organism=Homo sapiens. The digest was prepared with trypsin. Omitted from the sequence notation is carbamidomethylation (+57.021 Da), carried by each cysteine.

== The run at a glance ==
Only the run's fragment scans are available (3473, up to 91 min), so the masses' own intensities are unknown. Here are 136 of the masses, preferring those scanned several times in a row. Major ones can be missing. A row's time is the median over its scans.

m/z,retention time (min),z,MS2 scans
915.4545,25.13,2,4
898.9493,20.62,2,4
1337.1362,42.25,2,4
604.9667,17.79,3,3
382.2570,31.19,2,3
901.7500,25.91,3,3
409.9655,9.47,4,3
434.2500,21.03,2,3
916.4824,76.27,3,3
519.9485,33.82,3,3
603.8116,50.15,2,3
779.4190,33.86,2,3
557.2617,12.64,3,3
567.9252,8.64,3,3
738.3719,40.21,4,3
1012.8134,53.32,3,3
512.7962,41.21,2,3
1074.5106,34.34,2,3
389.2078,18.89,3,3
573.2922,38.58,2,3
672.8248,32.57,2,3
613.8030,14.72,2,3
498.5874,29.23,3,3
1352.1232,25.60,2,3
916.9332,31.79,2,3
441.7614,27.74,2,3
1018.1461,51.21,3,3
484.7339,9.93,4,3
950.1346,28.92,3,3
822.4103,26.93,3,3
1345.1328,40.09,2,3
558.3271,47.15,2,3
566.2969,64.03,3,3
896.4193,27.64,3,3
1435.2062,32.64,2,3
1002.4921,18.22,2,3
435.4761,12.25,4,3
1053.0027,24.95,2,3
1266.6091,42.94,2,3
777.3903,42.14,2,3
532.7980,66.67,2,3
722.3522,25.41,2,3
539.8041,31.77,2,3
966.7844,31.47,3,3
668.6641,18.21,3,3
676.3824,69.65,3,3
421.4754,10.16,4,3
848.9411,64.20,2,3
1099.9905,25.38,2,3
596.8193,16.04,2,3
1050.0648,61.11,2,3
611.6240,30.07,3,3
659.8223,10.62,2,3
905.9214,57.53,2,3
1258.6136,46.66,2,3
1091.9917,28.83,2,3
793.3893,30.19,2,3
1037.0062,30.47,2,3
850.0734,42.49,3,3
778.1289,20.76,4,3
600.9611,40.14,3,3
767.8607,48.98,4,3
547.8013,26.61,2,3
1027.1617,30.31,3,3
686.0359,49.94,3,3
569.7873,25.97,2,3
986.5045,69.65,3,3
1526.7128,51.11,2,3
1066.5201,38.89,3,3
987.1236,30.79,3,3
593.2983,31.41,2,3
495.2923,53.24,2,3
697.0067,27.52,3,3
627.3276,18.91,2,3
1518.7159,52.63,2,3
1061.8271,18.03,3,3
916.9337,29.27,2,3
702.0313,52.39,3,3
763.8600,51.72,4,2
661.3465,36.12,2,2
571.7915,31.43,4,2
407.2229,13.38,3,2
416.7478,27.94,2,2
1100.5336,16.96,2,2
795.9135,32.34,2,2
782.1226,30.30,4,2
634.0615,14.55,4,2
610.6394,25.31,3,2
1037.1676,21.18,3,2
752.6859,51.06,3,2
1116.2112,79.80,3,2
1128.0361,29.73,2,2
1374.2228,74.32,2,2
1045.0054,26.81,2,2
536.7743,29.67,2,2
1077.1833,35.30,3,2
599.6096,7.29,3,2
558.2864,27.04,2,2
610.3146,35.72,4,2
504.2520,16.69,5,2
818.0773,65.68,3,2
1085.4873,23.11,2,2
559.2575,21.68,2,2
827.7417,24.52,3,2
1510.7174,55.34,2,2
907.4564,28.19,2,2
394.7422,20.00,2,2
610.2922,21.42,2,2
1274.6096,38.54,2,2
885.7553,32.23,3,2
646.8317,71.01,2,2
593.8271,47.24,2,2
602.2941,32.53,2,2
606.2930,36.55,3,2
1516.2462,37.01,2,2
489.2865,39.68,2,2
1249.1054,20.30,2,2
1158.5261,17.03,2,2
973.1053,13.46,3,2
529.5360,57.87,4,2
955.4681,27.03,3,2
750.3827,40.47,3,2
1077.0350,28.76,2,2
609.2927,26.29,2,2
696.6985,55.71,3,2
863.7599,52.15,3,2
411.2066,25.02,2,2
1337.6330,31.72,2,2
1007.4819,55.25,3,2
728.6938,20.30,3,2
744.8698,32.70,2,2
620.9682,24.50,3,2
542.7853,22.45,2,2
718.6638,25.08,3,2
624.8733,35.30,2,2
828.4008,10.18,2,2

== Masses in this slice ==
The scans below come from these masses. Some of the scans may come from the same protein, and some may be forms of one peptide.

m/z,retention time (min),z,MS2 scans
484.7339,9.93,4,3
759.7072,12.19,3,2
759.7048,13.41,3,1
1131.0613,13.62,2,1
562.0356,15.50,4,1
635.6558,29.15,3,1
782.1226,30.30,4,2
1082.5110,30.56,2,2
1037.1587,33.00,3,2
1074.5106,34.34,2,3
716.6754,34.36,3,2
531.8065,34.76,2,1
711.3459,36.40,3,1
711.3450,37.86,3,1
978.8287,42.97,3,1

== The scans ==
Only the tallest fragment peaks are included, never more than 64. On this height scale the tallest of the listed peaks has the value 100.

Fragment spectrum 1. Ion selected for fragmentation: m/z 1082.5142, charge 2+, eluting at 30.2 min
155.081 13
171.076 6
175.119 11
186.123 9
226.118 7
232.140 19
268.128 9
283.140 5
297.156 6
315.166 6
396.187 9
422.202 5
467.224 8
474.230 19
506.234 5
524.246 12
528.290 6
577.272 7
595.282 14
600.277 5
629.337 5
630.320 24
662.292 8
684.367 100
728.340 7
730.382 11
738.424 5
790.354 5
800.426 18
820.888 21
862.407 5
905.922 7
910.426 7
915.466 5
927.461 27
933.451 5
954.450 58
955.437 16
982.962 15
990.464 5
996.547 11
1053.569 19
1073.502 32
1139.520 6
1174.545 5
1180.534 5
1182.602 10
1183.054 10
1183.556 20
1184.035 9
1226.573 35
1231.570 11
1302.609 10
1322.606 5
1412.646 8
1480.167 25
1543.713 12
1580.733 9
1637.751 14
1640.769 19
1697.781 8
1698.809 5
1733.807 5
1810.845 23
Best candidate: GAAGPP(ox)GPP(ox)GAAGTP(ox)GLQGMP(ox)GER (confidence 40%); alternatively anything else (confidence 60%)
Source protein: Collagen alpha-1(III) chain (COL3A1, P02461), if the peptide is right
Assigned peaks: 175.119 = y1; 474.230 = y4; 662.292 = y6; 790.354 = y7; 1073.502 = y10; 1174.545 = y11; 1231.570 = y12; 1302.609 = y13; 1543.713 = y16; 1640.769 = y17; 820.888 = y17^2; 1697.781 = y18; 1810.845 = y19; 905.922 = y19^2; 954.450 = y20^2; 982.962 = y21^2; 467.224 = b6; 524.246 = b7; 862.407 = b11; 933.451 = b12; 990.464 = b13; 1412.646 = y15-18; 506.234 = b7-18; 226.118 = internal AGP; 268.128 = internal GPP(ox); 297.156 = internal AAGP; 600.277 = internal P(ox)GLQGM

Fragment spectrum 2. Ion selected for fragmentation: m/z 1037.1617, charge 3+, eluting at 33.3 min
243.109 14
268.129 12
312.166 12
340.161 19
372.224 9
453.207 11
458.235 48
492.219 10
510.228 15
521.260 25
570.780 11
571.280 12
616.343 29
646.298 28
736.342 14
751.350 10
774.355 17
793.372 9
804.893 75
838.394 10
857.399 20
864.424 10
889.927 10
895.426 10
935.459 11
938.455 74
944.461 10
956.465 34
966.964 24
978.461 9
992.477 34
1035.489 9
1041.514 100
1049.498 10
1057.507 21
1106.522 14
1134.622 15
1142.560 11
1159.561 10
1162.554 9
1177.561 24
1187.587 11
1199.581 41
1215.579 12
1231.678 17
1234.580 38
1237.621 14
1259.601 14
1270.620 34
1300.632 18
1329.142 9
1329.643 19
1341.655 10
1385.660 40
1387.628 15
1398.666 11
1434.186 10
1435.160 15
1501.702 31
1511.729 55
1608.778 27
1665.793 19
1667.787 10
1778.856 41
Best candidate: GGAGPP(ox)GPEGGKGAAGPP(ox)GPP(ox)GAAGTPGLQGMPGER (confidence 90%)
Source protein: Collagen alpha-1(III) chain (COL3A1, P02461)
Assigned peaks: 458.235 = y4; 646.298 = y6; 774.355 = y7; 944.461 = y9; 1041.514 = y10; 521.260 = y10^2; 1142.560 = y11; 1199.581 = y12; 1270.620 = y13; 1341.655 = y14; 1398.666 = y15; 1511.729 = y16; 1608.778 = y17; 804.893 = y17^2; 1665.793 = y18; 1778.856 = y19; 889.927 = y19^2; 938.455 = y20^2; 966.964 = y21^2; 1187.587 = y27^2; 1300.632 = y29^2; 1329.142 = y30^2; 1385.660 = y31^2; 1434.186 = y32^2; 243.109 = b4; 340.161 = b5; 453.207 = b6; 510.228 = b7; 978.461 = b12; 1035.489 = b13; 1106.522 = b14; 1177.561 = b15; 1234.580 = b16; 1501.702 = b19; 751.350 = b19^2; 1057.507 = y24-18^2; 492.219 = b7-18; 312.166 = a5; 268.129 = internal GPP(ox); 1329.643 = y30^2 M+1

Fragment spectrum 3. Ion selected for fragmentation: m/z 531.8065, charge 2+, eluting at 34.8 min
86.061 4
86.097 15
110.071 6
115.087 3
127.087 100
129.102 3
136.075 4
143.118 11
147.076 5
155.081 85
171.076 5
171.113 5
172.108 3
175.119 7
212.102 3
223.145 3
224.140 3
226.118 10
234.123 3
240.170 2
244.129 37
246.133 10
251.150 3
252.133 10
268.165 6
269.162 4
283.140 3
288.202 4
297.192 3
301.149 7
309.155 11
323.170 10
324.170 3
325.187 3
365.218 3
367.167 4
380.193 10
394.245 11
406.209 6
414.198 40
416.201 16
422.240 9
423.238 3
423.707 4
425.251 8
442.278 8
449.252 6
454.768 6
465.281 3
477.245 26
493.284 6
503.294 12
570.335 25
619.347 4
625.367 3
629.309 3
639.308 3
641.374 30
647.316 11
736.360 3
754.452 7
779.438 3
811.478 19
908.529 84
Best candidate: GPPGLAGAPGLR (confidence 99%)
Source protein: Collagen alpha-1(III) chain (COL3A1, P02461)
Assigned peaks: 175.119 = y1; 288.202 = y2; 442.278 = y4; 570.335 = y6; 641.374 = y7; 754.452 = y8; 811.478 = y9; 908.529 = y10; 454.768 = y10^2; 503.294 = y11^2; 155.081 = b2; 252.133 = b3; 309.155 = b4; 422.240 = b5; 425.251 = y4-17; 234.123 = b3-18; 127.087 = a2; 224.140 = a3; 394.245 = a5; 143.118 = internal GL-28; 171.113 = internal GL; 226.118 = internal GAP; 268.165 = internal PGL; 283.140 = internal GAPG; 365.218 = internal PPGL; 86.097 = imm(L/I)

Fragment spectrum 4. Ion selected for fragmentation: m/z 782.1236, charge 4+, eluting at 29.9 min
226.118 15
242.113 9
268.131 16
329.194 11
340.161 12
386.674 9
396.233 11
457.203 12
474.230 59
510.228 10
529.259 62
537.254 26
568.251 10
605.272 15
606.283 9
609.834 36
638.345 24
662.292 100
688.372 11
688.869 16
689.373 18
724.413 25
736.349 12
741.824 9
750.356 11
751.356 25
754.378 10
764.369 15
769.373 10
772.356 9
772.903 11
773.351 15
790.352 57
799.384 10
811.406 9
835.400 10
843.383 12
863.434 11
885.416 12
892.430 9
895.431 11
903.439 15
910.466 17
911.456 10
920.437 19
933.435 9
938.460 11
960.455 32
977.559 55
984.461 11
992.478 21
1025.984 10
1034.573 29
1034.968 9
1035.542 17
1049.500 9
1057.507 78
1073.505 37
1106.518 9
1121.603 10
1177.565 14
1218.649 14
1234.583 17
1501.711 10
Best candidate: GGAGPP(ox)GPEGGKGAAGPP(ox)GPP(ox)GAAGTPGLQGMP(ox)GER (confidence 35%); alternatively anything else (confidence 65%)
Source protein: Collagen alpha-1(III) chain (COL3A1, P02461), if the peptide is right
Assigned peaks: 474.230 = y4; 605.272 = y5; 662.292 = y6; 790.352 = y7; 903.439 = y8; 960.455 = y9; 1057.507 = y10; 529.259 = y10^2; 764.369 = y16^2; 340.161 = b5; 510.228 = b7; 1106.518 = b14; 1177.565 = b15; 1234.583 = b16; 1501.711 = b19; 751.356 = b19^2; 920.437 = b23^2; 984.461 = b25^2; 457.203 = y4-17; 386.674 = y7-18^2; 885.416 = y8-18; 1025.984 = b26-18^2; 226.118 = internal AGP; 242.113 = internal P(ox)GA; 268.131 = internal GPP(ox)

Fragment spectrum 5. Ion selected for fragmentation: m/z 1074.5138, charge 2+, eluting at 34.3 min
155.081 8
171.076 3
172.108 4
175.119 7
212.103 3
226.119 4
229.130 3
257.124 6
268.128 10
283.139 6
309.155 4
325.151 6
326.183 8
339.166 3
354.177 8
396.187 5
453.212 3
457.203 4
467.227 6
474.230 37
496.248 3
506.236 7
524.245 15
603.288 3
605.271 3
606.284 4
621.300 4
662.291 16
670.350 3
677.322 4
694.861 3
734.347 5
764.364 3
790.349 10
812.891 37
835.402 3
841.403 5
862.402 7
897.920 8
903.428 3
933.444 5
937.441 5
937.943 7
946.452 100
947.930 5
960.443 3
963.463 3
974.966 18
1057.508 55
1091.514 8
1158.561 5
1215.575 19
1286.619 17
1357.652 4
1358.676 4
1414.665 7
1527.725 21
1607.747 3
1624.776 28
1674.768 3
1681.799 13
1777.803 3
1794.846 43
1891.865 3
Best candidate: GAAGPP(ox)GPP(ox)GAAGTPGLQGMP(ox)GER (confidence 75%); alternatively anything else (confidence 25%)
Source protein: Collagen alpha-1(III) chain (COL3A1, P02461), if the peptide is right
Assigned peaks: 175.119 = y1; 474.230 = y4; 605.271 = y5; 662.291 = y6; 790.349 = y7; 903.428 = y8; 1057.508 = y10; 1158.561 = y11; 1215.575 = y12; 1286.619 = y13; 1357.652 = y14; 1414.665 = y15; 1527.725 = y16; 764.364 = y16^2; 1624.776 = y17; 812.891 = y17^2; 1681.799 = y18; 841.403 = y18^2; 1794.846 = y19; 897.920 = y19^2; 946.452 = y20^2; 974.966 = y21^2; 257.124 = b4; 354.177 = b5; 467.227 = b6; 524.245 = b7; 621.300 = b8; 734.347 = b9; 862.402 = b11; 933.444 = b12; 1091.514 = b14; 1358.676 = b17; 457.203 = y4-17; 1607.747 = y17-17; 1777.803 = y19-17; 937.441 = y20-18^2; 937.943 = y20-17^2; 506.236 = b7-18; 603.288 = b8-18; 172.108 = a3; 229.130 = a4; 326.183 = a5; 496.248 = a7; 155.081 = internal GP; 171.076 = internal P(ox)G; 226.119 = internal AGP; 268.128 = internal GPP(ox); 325.151 = internal GPP(ox)G; 339.166 = internal AGPP(ox)

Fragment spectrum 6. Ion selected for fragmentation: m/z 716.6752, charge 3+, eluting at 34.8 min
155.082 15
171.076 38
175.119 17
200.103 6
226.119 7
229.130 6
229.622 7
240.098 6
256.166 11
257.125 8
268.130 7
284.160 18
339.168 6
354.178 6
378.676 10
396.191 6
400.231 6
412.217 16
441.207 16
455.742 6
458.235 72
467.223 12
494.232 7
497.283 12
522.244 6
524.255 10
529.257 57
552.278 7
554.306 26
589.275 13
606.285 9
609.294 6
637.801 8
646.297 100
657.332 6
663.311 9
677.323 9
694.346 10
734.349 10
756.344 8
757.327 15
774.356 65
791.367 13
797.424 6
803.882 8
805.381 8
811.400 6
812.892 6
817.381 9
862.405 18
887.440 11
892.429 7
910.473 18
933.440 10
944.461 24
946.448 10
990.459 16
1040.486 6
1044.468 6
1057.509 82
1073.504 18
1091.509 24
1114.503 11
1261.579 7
Against scan 2, this peptide measures about 961.46 Da lighter. The peaks in common include that scan's y4, y6, y7 and y9.
Best candidate: GAAGPP(ox)GPP(ox)GAAGTP(ox)GLQGMPGER (confidence 70%); alternatively anything else (confidence 30%)
Source protein: Collagen alpha-1(III) chain (COL3A1, P02461), if the peptide is right
Assigned peaks: 175.119 = y1; 458.235 = y4; 229.622 = y4^2; 589.275 = y5; 646.297 = y6; 774.356 = y7; 887.440 = y8; 944.461 = y9; 1057.509 = y10; 529.257 = y10^2; 812.892 = y17^2; 946.448 = y20^2; 200.103 = b3; 257.125 = b4; 354.178 = b5; 467.223 = b6; 734.349 = b9; 791.367 = b10; 862.405 = b11; 933.440 = b12; 990.459 = b13; 1091.509 = b14; 1261.579 = b16; 441.207 = y4-17; 756.344 = y7-18; 757.327 = y7-17; 378.676 = y7-18^2; 1040.486 = y10-17; 803.882 = y17-18^2; 1073.504 = b14-18; 229.130 = a4; 155.082 = internal GP; 171.076 = internal P(ox)G; 226.119 = internal AGP; 268.130 = internal GPP(ox); 284.160 = internal P(ox)GL; 339.168 = internal AGPP(ox); 412.217 = internal P(ox)GLQ

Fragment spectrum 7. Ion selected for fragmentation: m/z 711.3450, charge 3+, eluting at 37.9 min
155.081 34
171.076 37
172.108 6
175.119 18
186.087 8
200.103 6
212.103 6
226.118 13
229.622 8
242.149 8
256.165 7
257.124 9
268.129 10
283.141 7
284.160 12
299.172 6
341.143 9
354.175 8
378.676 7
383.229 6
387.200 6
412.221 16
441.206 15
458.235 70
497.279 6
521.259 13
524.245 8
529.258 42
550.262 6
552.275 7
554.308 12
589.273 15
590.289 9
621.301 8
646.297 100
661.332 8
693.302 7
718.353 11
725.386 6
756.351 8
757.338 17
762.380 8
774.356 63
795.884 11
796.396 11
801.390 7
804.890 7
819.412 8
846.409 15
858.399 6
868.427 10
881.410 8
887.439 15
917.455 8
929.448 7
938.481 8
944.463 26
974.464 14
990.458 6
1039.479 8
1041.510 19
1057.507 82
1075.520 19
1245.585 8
Compared with scan 2, the neutral mass is about 977.45 Da lighter. The peaks in common include that scan's y4, y6, y7, y9 and y17^2. Moved by the same mass: scan 2's b16 to 257.124 (b4 here), b19 to 524.245 (b7 here).
Best candidate: GAAGPP(ox)GPPGAAGTP(ox)GLQGMPGER (confidence 70%); alternatively anything else (confidence 30%)
Source protein: Collagen alpha-1(III) chain (COL3A1, P02461), if the peptide is right
Assigned peaks: 175.119 = y1; 458.235 = y4; 229.622 = y4^2; 589.273 = y5; 646.297 = y6; 774.356 = y7; 887.439 = y8; 944.463 = y9; 1057.507 = y10; 529.258 = y10^2; 804.890 = y17^2; 200.103 = b3; 257.124 = b4; 354.175 = b5; 524.245 = b7; 621.301 = b8; 718.353 = b9; 846.409 = b11; 917.455 = b12; 974.464 = b13; 1075.520 = b14; 1245.585 = b16; 441.206 = y4-17; 756.351 = y7-18; 378.676 = y7-18^2; 795.884 = y17-18^2; 881.410 = y19-17^2; 929.448 = y20-18^2; 172.108 = a3; 155.081 = internal GP; 171.076 = internal P(ox)G; 186.087 = internal QG; 226.118 = internal AGP; 242.149 = internal LQ; 268.129 = internal GPP(ox); 284.160 = internal P(ox)GL; 299.172 = internal GLQ; 412.221 = internal P(ox)GLQ

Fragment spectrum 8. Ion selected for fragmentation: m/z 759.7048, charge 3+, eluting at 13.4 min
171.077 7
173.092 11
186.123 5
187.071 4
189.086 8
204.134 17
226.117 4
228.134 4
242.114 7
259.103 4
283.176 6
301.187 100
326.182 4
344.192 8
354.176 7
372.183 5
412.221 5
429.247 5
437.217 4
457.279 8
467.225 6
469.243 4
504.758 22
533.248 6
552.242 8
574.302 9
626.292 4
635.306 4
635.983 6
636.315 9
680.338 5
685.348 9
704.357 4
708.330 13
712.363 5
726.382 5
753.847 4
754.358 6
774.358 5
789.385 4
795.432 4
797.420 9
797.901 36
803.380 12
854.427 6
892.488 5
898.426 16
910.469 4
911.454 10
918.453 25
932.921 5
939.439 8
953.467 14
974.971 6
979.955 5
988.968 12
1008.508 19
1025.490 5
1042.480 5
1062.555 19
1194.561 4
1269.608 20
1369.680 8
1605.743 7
Best candidate: GGLGSP(ox)GP(ox)KGDKGEPGGPGADGVPGK (confidence 35%); alternatively anything else (confidence 65%)
Source protein: Collagen alpha-1(III) chain (COL3A1, P02461), if the peptide is right
Assigned peaks: 204.134 = y2; 301.187 = y3; 457.279 = y5; 797.420 = y9; 854.427 = y10; 911.454 = y11; 1008.508 = y12; 504.758 = y12^2; 1194.561 = y14; 953.467 = y21^2; 1025.490 = y23^2; 228.134 = b3; 372.183 = b5; 1269.608 = b14; 635.306 = b14^2; 789.385 = b18^2; 939.439 = b22^2; 988.968 = b23^2; 186.123 = y2-18; 283.176 = y3-18; 354.176 = b5-18; 467.225 = b6-18; 626.292 = b14-18^2; 979.955 = b23-18^2; 344.192 = a5; 171.077 = internal P(ox)G; 187.071 = internal GE; 226.117 = internal PGA; 412.221 = internal P(ox)GP(ox)K; 429.247 = internal KGDK; 437.217 = internal PGGPGA; 469.243 = internal P(ox)GP(ox)KG

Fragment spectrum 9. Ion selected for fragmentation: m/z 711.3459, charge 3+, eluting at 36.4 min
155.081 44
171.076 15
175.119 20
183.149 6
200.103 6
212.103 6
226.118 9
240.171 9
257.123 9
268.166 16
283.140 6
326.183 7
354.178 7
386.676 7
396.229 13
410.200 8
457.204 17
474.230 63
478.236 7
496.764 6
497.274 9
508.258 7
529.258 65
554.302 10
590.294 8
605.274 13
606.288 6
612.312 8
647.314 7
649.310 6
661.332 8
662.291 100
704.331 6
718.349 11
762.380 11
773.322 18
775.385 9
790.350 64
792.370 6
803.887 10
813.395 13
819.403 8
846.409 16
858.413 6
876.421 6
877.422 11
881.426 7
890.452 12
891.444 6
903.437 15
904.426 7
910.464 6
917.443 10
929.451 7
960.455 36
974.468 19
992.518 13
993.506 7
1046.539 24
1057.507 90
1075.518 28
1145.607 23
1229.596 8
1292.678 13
Best candidate: GAAGPPGPP(ox)GAAGTPGLQGMP(ox)GER (confidence 55%); alternatively GAAGPP(ox)GPPGAAGTPGLQGMP(ox)GER (confidence 15%); alternatively anything else (confidence 30%)
The peaks do not settle the modification site.
Source protein: Collagen alpha-1(III) chain (COL3A1, P02461), if the peptide is right
Assigned peaks for the first candidate: 175.119 = y1; 474.230 = y4; 605.274 = y5; 662.291 = y6; 790.350 = y7; 903.437 = y8; 960.455 = y9; 1057.507 = y10; 529.258 = y10^2; 200.103 = b3; 257.123 = b4; 354.178 = b5; 718.349 = b9; 846.409 = b11; 917.443 = b12; 974.468 = b13; 1075.518 = b14; 1229.596 = b16; 457.204 = y4-17; 773.322 = y7-17; 386.676 = y7-18^2; 803.887 = y17-18^2; 929.451 = y20-18^2; 326.183 = a5; 155.081 = internal GP; 171.076 = internal P(ox)G; 226.118 = internal AGP; 268.166 = internal PGL; 410.200 = internal PP(ox)GAA

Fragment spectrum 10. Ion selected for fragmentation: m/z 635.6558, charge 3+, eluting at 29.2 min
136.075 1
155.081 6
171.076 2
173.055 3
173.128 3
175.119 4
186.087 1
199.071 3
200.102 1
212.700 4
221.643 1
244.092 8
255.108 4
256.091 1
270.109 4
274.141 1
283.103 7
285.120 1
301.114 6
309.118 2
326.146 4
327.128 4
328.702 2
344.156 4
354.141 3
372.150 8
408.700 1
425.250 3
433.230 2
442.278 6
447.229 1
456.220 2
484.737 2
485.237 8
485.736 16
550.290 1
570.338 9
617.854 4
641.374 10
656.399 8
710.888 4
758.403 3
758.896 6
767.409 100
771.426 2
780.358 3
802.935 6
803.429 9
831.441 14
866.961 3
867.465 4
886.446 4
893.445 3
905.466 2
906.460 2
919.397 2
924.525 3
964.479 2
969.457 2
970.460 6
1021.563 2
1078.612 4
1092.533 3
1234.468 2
Relative to scan 3, the neutral mass is about 842.35 Da heavier. Recurring here: that scan's y1, y4, y6 and y7.
Best candidate: GDAGAP(ox)GERGPP(ox)GLAGAPGLR (confidence 75%); alternatively anything else (confidence 25%)
Source protein: Collagen alpha-1(III) chain (COL3A1, P02461), if the peptide is right
Assigned peaks: 175.119 = y1; 442.278 = y4; 221.643 = y4^2; 570.338 = y6; 641.374 = y7; 924.525 = y10; 1078.612 = y12; 617.854 = y13^2; 710.888 = y15^2; 767.409 = y16^2; 802.935 = y17^2; 831.441 = y18^2; 866.961 = y19^2; 173.055 = b2; 244.092 = b3; 301.114 = b4; 372.150 = b5; 425.250 = y4-17; 758.403 = y16-18^2; 758.896 = y16-17^2; 283.103 = b4-18; 354.141 = b5-18; 344.156 = a5; 155.081 = internal GP; 171.076 = internal P(ox)G; 200.102 = internal AGA; 456.220 = internal P(ox)GER; 867.465 = y19^2 M+1

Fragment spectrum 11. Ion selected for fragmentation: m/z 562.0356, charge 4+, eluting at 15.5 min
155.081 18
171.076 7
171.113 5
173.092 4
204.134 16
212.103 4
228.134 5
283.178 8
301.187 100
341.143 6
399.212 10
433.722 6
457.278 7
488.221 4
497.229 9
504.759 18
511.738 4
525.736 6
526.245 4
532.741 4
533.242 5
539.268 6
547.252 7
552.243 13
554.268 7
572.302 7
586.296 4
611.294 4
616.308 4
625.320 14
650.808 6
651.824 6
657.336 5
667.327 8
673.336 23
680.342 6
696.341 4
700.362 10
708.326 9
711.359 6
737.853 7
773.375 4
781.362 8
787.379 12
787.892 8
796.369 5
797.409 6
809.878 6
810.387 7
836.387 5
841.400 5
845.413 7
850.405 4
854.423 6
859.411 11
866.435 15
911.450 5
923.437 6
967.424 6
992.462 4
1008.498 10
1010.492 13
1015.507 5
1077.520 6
Best candidate: GGLGSPGPKGDKGEPGGPGADGVPGK (confidence 90%)
Source protein: Collagen alpha-1(III) chain (COL3A1, P02461)
Assigned peaks: 204.134 = y2; 301.187 = y3; 457.278 = y5; 572.302 = y6; 700.362 = y8; 797.409 = y9; 399.212 = y9^2; 854.423 = y10; 911.450 = y11; 1008.498 = y12; 504.759 = y12^2; 625.320 = y21^3; 673.336 = y23^3; 228.134 = b3; 696.341 = b16^2; 773.375 = b18^2; 923.437 = b22^2; 283.178 = y3-18; 155.081 = internal PG; 171.113 = internal GL; 212.103 = internal PGG; 341.143 = internal GEPG

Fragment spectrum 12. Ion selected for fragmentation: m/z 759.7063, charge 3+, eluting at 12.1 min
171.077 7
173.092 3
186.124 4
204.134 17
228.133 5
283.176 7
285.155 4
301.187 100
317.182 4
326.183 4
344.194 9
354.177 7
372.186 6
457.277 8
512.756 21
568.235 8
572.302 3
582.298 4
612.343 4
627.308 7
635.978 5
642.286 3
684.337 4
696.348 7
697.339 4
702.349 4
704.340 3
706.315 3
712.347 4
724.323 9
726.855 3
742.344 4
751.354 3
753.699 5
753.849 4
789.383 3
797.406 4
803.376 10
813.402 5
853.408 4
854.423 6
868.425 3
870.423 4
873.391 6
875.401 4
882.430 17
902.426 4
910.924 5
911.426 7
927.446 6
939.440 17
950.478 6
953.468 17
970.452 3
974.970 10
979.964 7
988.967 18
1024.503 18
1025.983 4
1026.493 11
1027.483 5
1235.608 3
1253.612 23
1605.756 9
Compared with scan 11, the neutral mass is about 31.98 Da heavier. Shared peaks include scan 11's b3, y2, y3, y5 and y6. Shifted by that mass, divided by the ion's charge: scan 11's b18^2 to 789.383.
Best candidate: GGLGSP(ox)GPKGDKGEPGGP(ox)GADGVPGK (confidence 70%); alternatively anything else (confidence 30%)
Source protein: Collagen alpha-1(III) chain (COL3A1, P02461), if the peptide is right
Assigned peaks: 204.134 = y2; 301.187 = y3; 457.277 = y5; 572.302 = y6; 813.402 = y9; 870.423 = y10; 927.446 = y11; 1024.503 = y12; 512.756 = y12^2; 868.425 = y19^2; 953.468 = y21^2; 228.133 = b3; 285.155 = b4; 372.186 = b5; 939.440 = b11; 1253.612 = b14; 627.308 = b14^2; 704.340 = b16^2; 789.383 = b18^2; 853.408 = b20^2; 910.924 = b21^2; 988.967 = b23^2; 186.124 = y2-18; 283.176 = y3-18; 354.177 = b5-18; 1235.608 = b14-18; 979.964 = b23-18^2; 344.194 = a5; 753.699 = parent-18^3; 171.077 = internal P(ox)G; 911.426 = b21^2 M+1

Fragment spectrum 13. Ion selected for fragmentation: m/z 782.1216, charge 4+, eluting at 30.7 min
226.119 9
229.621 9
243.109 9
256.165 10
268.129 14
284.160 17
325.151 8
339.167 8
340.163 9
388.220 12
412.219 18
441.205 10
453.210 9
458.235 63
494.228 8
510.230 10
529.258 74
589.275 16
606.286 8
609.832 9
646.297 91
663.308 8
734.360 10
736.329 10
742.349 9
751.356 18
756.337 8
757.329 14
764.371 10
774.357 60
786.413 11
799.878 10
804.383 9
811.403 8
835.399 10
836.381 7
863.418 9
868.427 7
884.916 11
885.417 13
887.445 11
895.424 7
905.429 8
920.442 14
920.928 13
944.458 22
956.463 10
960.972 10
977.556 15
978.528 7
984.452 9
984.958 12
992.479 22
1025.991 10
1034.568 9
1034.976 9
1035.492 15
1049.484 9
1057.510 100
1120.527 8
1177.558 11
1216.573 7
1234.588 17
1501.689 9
Compared with scan 2, this peptide measures about 15.99 Da heavier. Shared peaks include scan 2's b15, b16, b19, b19^2, y4, y6, y7 and y9. Shifted by that mass, divided by the ion's charge: that scan's y10 to 1057.510, y10^2 to 529.258.
Best candidate: GGAGPP(ox)GPEGGKGAAGPP(ox)GPP(ox)GAAGTP(ox)GLQGMPGER (confidence 65%); alternatively anything else (confidence 35%)
Source protein: Collagen alpha-1(III) chain (COL3A1, P02461), if the peptide is right
Assigned peaks: 458.235 = y4; 229.621 = y4^2; 589.275 = y5; 646.297 = y6; 774.357 = y7; 887.445 = y8; 944.458 = y9; 1057.510 = y10; 529.258 = y10^2; 764.371 = y16^2; 243.109 = b4; 340.163 = b5; 453.210 = b6; 510.230 = b7; 736.329 = b9; 1035.492 = b13; 1177.558 = b15; 1234.588 = b16; 1501.689 = b19; 751.356 = b19^2; 799.878 = b20^2; 884.916 = b22^2; 920.442 = b23^2; 984.452 = b25^2; 1034.976 = b26^2; 441.205 = y4-17; 756.337 = y7-18; 757.329 = y7-17; 804.383 = y17-17^2; 1216.573 = b16-18; 742.349 = b19-18^2; 1025.991 = b26-18^2; 226.119 = internal AGP; 268.129 = internal GPP(ox); 284.160 = internal P(ox)GL; 325.151 = internal GPP(ox)G; 339.167 = internal AGPP(ox); 412.219 = internal P(ox)GLQ; 494.228 = internal PP(ox)GPE; 885.417 = b22^2 M+1; 984.958 = b25^2 M+1

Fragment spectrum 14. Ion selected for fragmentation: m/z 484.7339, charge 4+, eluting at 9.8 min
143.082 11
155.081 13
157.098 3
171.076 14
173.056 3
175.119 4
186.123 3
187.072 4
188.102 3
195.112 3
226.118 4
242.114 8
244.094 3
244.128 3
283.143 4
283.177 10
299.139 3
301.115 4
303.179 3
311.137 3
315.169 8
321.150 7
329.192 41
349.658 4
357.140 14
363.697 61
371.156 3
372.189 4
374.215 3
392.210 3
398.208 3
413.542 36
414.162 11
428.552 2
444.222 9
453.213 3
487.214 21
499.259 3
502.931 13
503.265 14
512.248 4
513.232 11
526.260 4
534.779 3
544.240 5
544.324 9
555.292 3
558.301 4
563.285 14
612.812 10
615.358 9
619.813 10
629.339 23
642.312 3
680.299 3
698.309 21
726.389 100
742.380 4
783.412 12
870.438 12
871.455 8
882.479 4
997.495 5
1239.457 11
Best candidate: GDKGEPGGP(ox)GADGVPGKDGPR (confidence 90%)
Source protein: Collagen alpha-1(III) chain (COL3A1, P02461)
Assigned peaks: 175.119 = y1; 329.192 = y3; 444.222 = y4; 629.339 = y6; 315.169 = y6^2; 726.389 = y7; 363.697 = y7^2; 882.479 = y9; 997.495 = y10; 499.259 = y10^2; 534.779 = y11^2; 563.285 = y12^2; 619.813 = y13^2; 413.542 = y13^3; 173.056 = b2; 487.214 = b5; 321.150 = b7^2; 698.309 = b8; 349.658 = b8^2; 555.292 = y5-17; 526.260 = y11-17^2; 283.143 = b3-18; 171.076 = b4-17^2; 680.299 = b8-18; 155.081 = internal PG; 157.098 = internal GV; 186.123 = internal KG; 187.072 = internal GE; 242.114 = internal P(ox)GA; 244.094 = internal GAD; 244.128 = internal DK; 283.177 = internal PGK; 301.115 = internal GADG; 357.140 = internal P(ox)GAD; 414.162 = internal P(ox)GADG; 513.232 = internal P(ox)GADGV

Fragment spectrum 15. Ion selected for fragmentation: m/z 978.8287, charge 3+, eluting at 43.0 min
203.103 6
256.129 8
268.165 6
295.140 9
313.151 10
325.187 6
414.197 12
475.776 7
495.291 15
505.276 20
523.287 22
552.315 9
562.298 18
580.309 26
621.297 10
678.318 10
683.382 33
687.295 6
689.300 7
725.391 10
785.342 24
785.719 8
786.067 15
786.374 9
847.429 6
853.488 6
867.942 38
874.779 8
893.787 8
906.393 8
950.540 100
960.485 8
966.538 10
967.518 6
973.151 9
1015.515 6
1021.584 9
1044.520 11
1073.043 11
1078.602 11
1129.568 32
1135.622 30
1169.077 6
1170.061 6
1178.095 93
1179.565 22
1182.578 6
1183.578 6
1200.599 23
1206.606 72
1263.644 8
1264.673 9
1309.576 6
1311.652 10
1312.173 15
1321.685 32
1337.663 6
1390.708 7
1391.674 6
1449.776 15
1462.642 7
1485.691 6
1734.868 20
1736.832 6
Best candidate: GPTGPIGPP(ox)GPAGQP(ox)GDKGEGGAPGLP(ox)GIAGPR (confidence 70%); alternatively anything else (confidence 30%)
Source protein: Collagen alpha-1(III) chain (COL3A1, P02461), if the peptide is right
Assigned peaks: 683.382 = y7; 853.488 = y9; 950.540 = y10; 475.776 = y10^2; 1021.584 = y11; 1078.602 = y12; 1135.622 = y13; 1264.673 = y14; 1321.685 = y15; 1449.776 = y16; 725.391 = y16^2; 1734.868 = y19; 867.942 = y19^2; 960.485 = y21^2; 1044.520 = y23^2; 1073.043 = y24^2; 1129.568 = y25^2; 1178.095 = y26^2; 1206.606 = y27^2; 1311.652 = y29^2; 893.787 = y30^3; 1390.708 = y31^2; 256.129 = b3; 313.151 = b4; 523.287 = b6; 580.309 = b7; 847.429 = b10; 1015.515 = b12; 1200.599 = b14; 1485.691 = b17; 1169.077 = y26-18^2; 295.140 = b4-18; 505.276 = b6-18; 562.298 = b7-18; 1182.578 = b14-18; 1183.578 = b14-17; 495.291 = a6; 552.315 = a7; 973.151 = parent-17^3; 268.165 = internal GPI; 325.187 = internal GPIG; 414.197 = internal P(ox)GDK

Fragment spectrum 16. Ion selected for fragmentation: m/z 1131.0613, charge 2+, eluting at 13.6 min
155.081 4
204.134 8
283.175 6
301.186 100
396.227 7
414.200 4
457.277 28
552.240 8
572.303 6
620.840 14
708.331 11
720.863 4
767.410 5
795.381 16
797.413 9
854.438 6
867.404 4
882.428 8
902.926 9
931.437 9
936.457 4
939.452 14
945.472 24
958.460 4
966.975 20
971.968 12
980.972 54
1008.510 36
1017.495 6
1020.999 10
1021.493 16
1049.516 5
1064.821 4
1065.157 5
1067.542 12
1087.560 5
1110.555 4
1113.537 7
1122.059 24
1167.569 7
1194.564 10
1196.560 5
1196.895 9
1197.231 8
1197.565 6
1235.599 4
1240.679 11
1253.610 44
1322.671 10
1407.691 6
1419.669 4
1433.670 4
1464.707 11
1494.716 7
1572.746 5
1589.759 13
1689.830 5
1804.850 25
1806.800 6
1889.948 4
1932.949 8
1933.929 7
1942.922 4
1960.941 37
Against scan 11, the neutral mass is about 15.99 Da heavier. Recurring here: that scan's y2, y3, y5, y6, y9, y10 and y12. Moved by the same mass, divided by the ion's charge: scan 11's b22^2 to 931.437.
Best candidate: GGLGSP(ox)GPKGDKGEPGGPGADGVPGK (confidence 70%); alternatively anything else (confidence 30%)
Source protein: Collagen alpha-1(III) chain (COL3A1, P02461), if the peptide is right
Assigned peaks: 204.134 = y2; 301.186 = y3; 457.277 = y5; 572.303 = y6; 797.413 = y9; 854.438 = y10; 1008.510 = y12; 1194.564 = y14; 1322.671 = y15; 1494.716 = y17; 1889.948 = y21; 945.472 = y21^2; 1017.495 = y23^2; 767.410 = b9; 939.452 = b11; 1067.542 = b12; 1253.610 = b14; 1407.691 = b16; 1464.707 = b17; 1689.830 = b20; 1804.850 = b21; 902.926 = b21^2; 931.437 = b22^2; 1960.941 = b23; 980.972 = b23^2; 283.175 = y3-18; 936.457 = y21-18^2; 1235.599 = b14-18; 1942.922 = b23-18; 971.968 = b23-18^2; 1932.949 = a23; 1122.059 = parent-18^2; 155.081 = internal GP; 396.227 = internal P(ox)GPK

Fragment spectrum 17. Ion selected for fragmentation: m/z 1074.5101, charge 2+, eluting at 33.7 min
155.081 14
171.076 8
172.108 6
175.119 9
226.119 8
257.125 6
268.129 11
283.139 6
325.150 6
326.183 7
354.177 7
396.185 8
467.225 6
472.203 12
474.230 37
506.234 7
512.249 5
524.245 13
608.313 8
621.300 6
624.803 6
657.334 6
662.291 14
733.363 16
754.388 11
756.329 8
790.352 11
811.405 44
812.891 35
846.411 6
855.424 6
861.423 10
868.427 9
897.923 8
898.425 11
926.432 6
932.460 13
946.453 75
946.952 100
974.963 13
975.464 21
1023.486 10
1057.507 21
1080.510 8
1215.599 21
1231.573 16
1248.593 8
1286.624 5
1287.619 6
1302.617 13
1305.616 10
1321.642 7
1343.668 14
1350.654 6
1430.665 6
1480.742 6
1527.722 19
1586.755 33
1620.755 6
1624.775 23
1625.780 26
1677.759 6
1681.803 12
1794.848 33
Best candidate: GAAGPP(ox)GPPGAAGTP(ox)GLQGMP(ox)GER (confidence 75%); alternatively anything else (confidence 25%)
Source protein: Collagen alpha-1(III) chain (COL3A1, P02461), if the peptide is right
Assigned peaks: 175.119 = y1; 474.230 = y4; 662.291 = y6; 790.352 = y7; 1231.573 = y12; 1302.617 = y13; 1430.665 = y15; 1527.722 = y16; 1624.775 = y17; 812.891 = y17^2; 1681.803 = y18; 1794.848 = y19; 897.923 = y19^2; 946.453 = y20^2; 974.963 = y21^2; 257.125 = b4; 354.177 = b5; 467.225 = b6; 524.245 = b7; 621.300 = b8; 846.411 = b11; 506.234 = b7-18; 1057.507 = b14-18; 172.108 = a3; 326.183 = a5; 155.081 = internal GP; 171.076 = internal P(ox)G; 226.119 = internal AGP; 268.129 = internal GPP(ox); 325.150 = internal GPP(ox)G; 898.425 = y19^2 M+1; 946.952 = y20^2 M+1; 975.464 = y21^2 M+1; 1625.780 = y17 M+1

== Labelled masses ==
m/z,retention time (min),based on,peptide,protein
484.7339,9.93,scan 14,GDKGEPGGP(ox)GADGVPGKDGPR,COL3A1
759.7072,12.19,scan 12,GGLGSP(ox)GPKGDKGEPGGP(ox)GADGVPGK (uncertain),"COL3A1, if the peptide is right"
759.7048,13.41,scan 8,GGLGSP(ox)GP(ox)KGDKGEPGGPGADGVPGK (only a guess),"COL3A1, if the peptide is right"
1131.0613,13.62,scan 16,GGLGSP(ox)GPKGDKGEPGGPGADGVPGK (uncertain),"COL3A1, if the peptide is right"
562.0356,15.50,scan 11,GGLGSPGPKGDKGEPGGPGADGVPGK,COL3A1
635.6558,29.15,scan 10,GDAGAP(ox)GERGPP(ox)GLAGAPGLR (uncertain),"COL3A1, if the peptide is right"
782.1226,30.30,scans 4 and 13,GGAGPP(ox)GPEGGKGAAGPP(ox)GPP(ox)GAAGTP(ox)GLQGMPGER (uncertain),"COL3A1, if the peptide is right"
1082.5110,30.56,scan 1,GAAGPP(ox)GPP(ox)GAAGTP(ox)GLQGMP(ox)GER (only a guess),"COL3A1, if the peptide is right"
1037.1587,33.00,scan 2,GGAGPP(ox)GPEGGKGAAGPP(ox)GPP(ox)GAAGTPGLQGMPGER,COL3A1
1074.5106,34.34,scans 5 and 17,GAAGPP(ox)GPP(ox)GAAGTPGLQGMP(ox)GER (uncertain),"COL3A1, if the peptide is right"
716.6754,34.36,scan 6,GAAGPP(ox)GPP(ox)GAAGTP(ox)GLQGMPGER (uncertain),"COL3A1, if the peptide is right"
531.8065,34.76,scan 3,GPPGLAGAPGLR,COL3A1
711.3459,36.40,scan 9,GAAGPPGPP(ox)GAAGTPGLQGMP(ox)GER (uncertain),"COL3A1, if the peptide is right"
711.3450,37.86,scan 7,GAAGPP(ox)GPPGAAGTP(ox)GLQGMPGER (uncertain),"COL3A1, if the peptide is right"
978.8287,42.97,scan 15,GPTGPIGPP(ox)GPAGQP(ox)GDKGEGGAPGLP(ox)GIAGPR (uncertain),"COL3A1, if the peptide is right"

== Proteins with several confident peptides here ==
- Scans 2, 3, 11 and 14: 4 peptides of Collagen alpha-1(III) chain (COL3A1, P02461). These scans cover residues 684-761 of its 1466 residues. Scans 1, 4, 5, 6, 7, 8, 9, 10, 12, 13, 15, 16 and 17 may belong here too.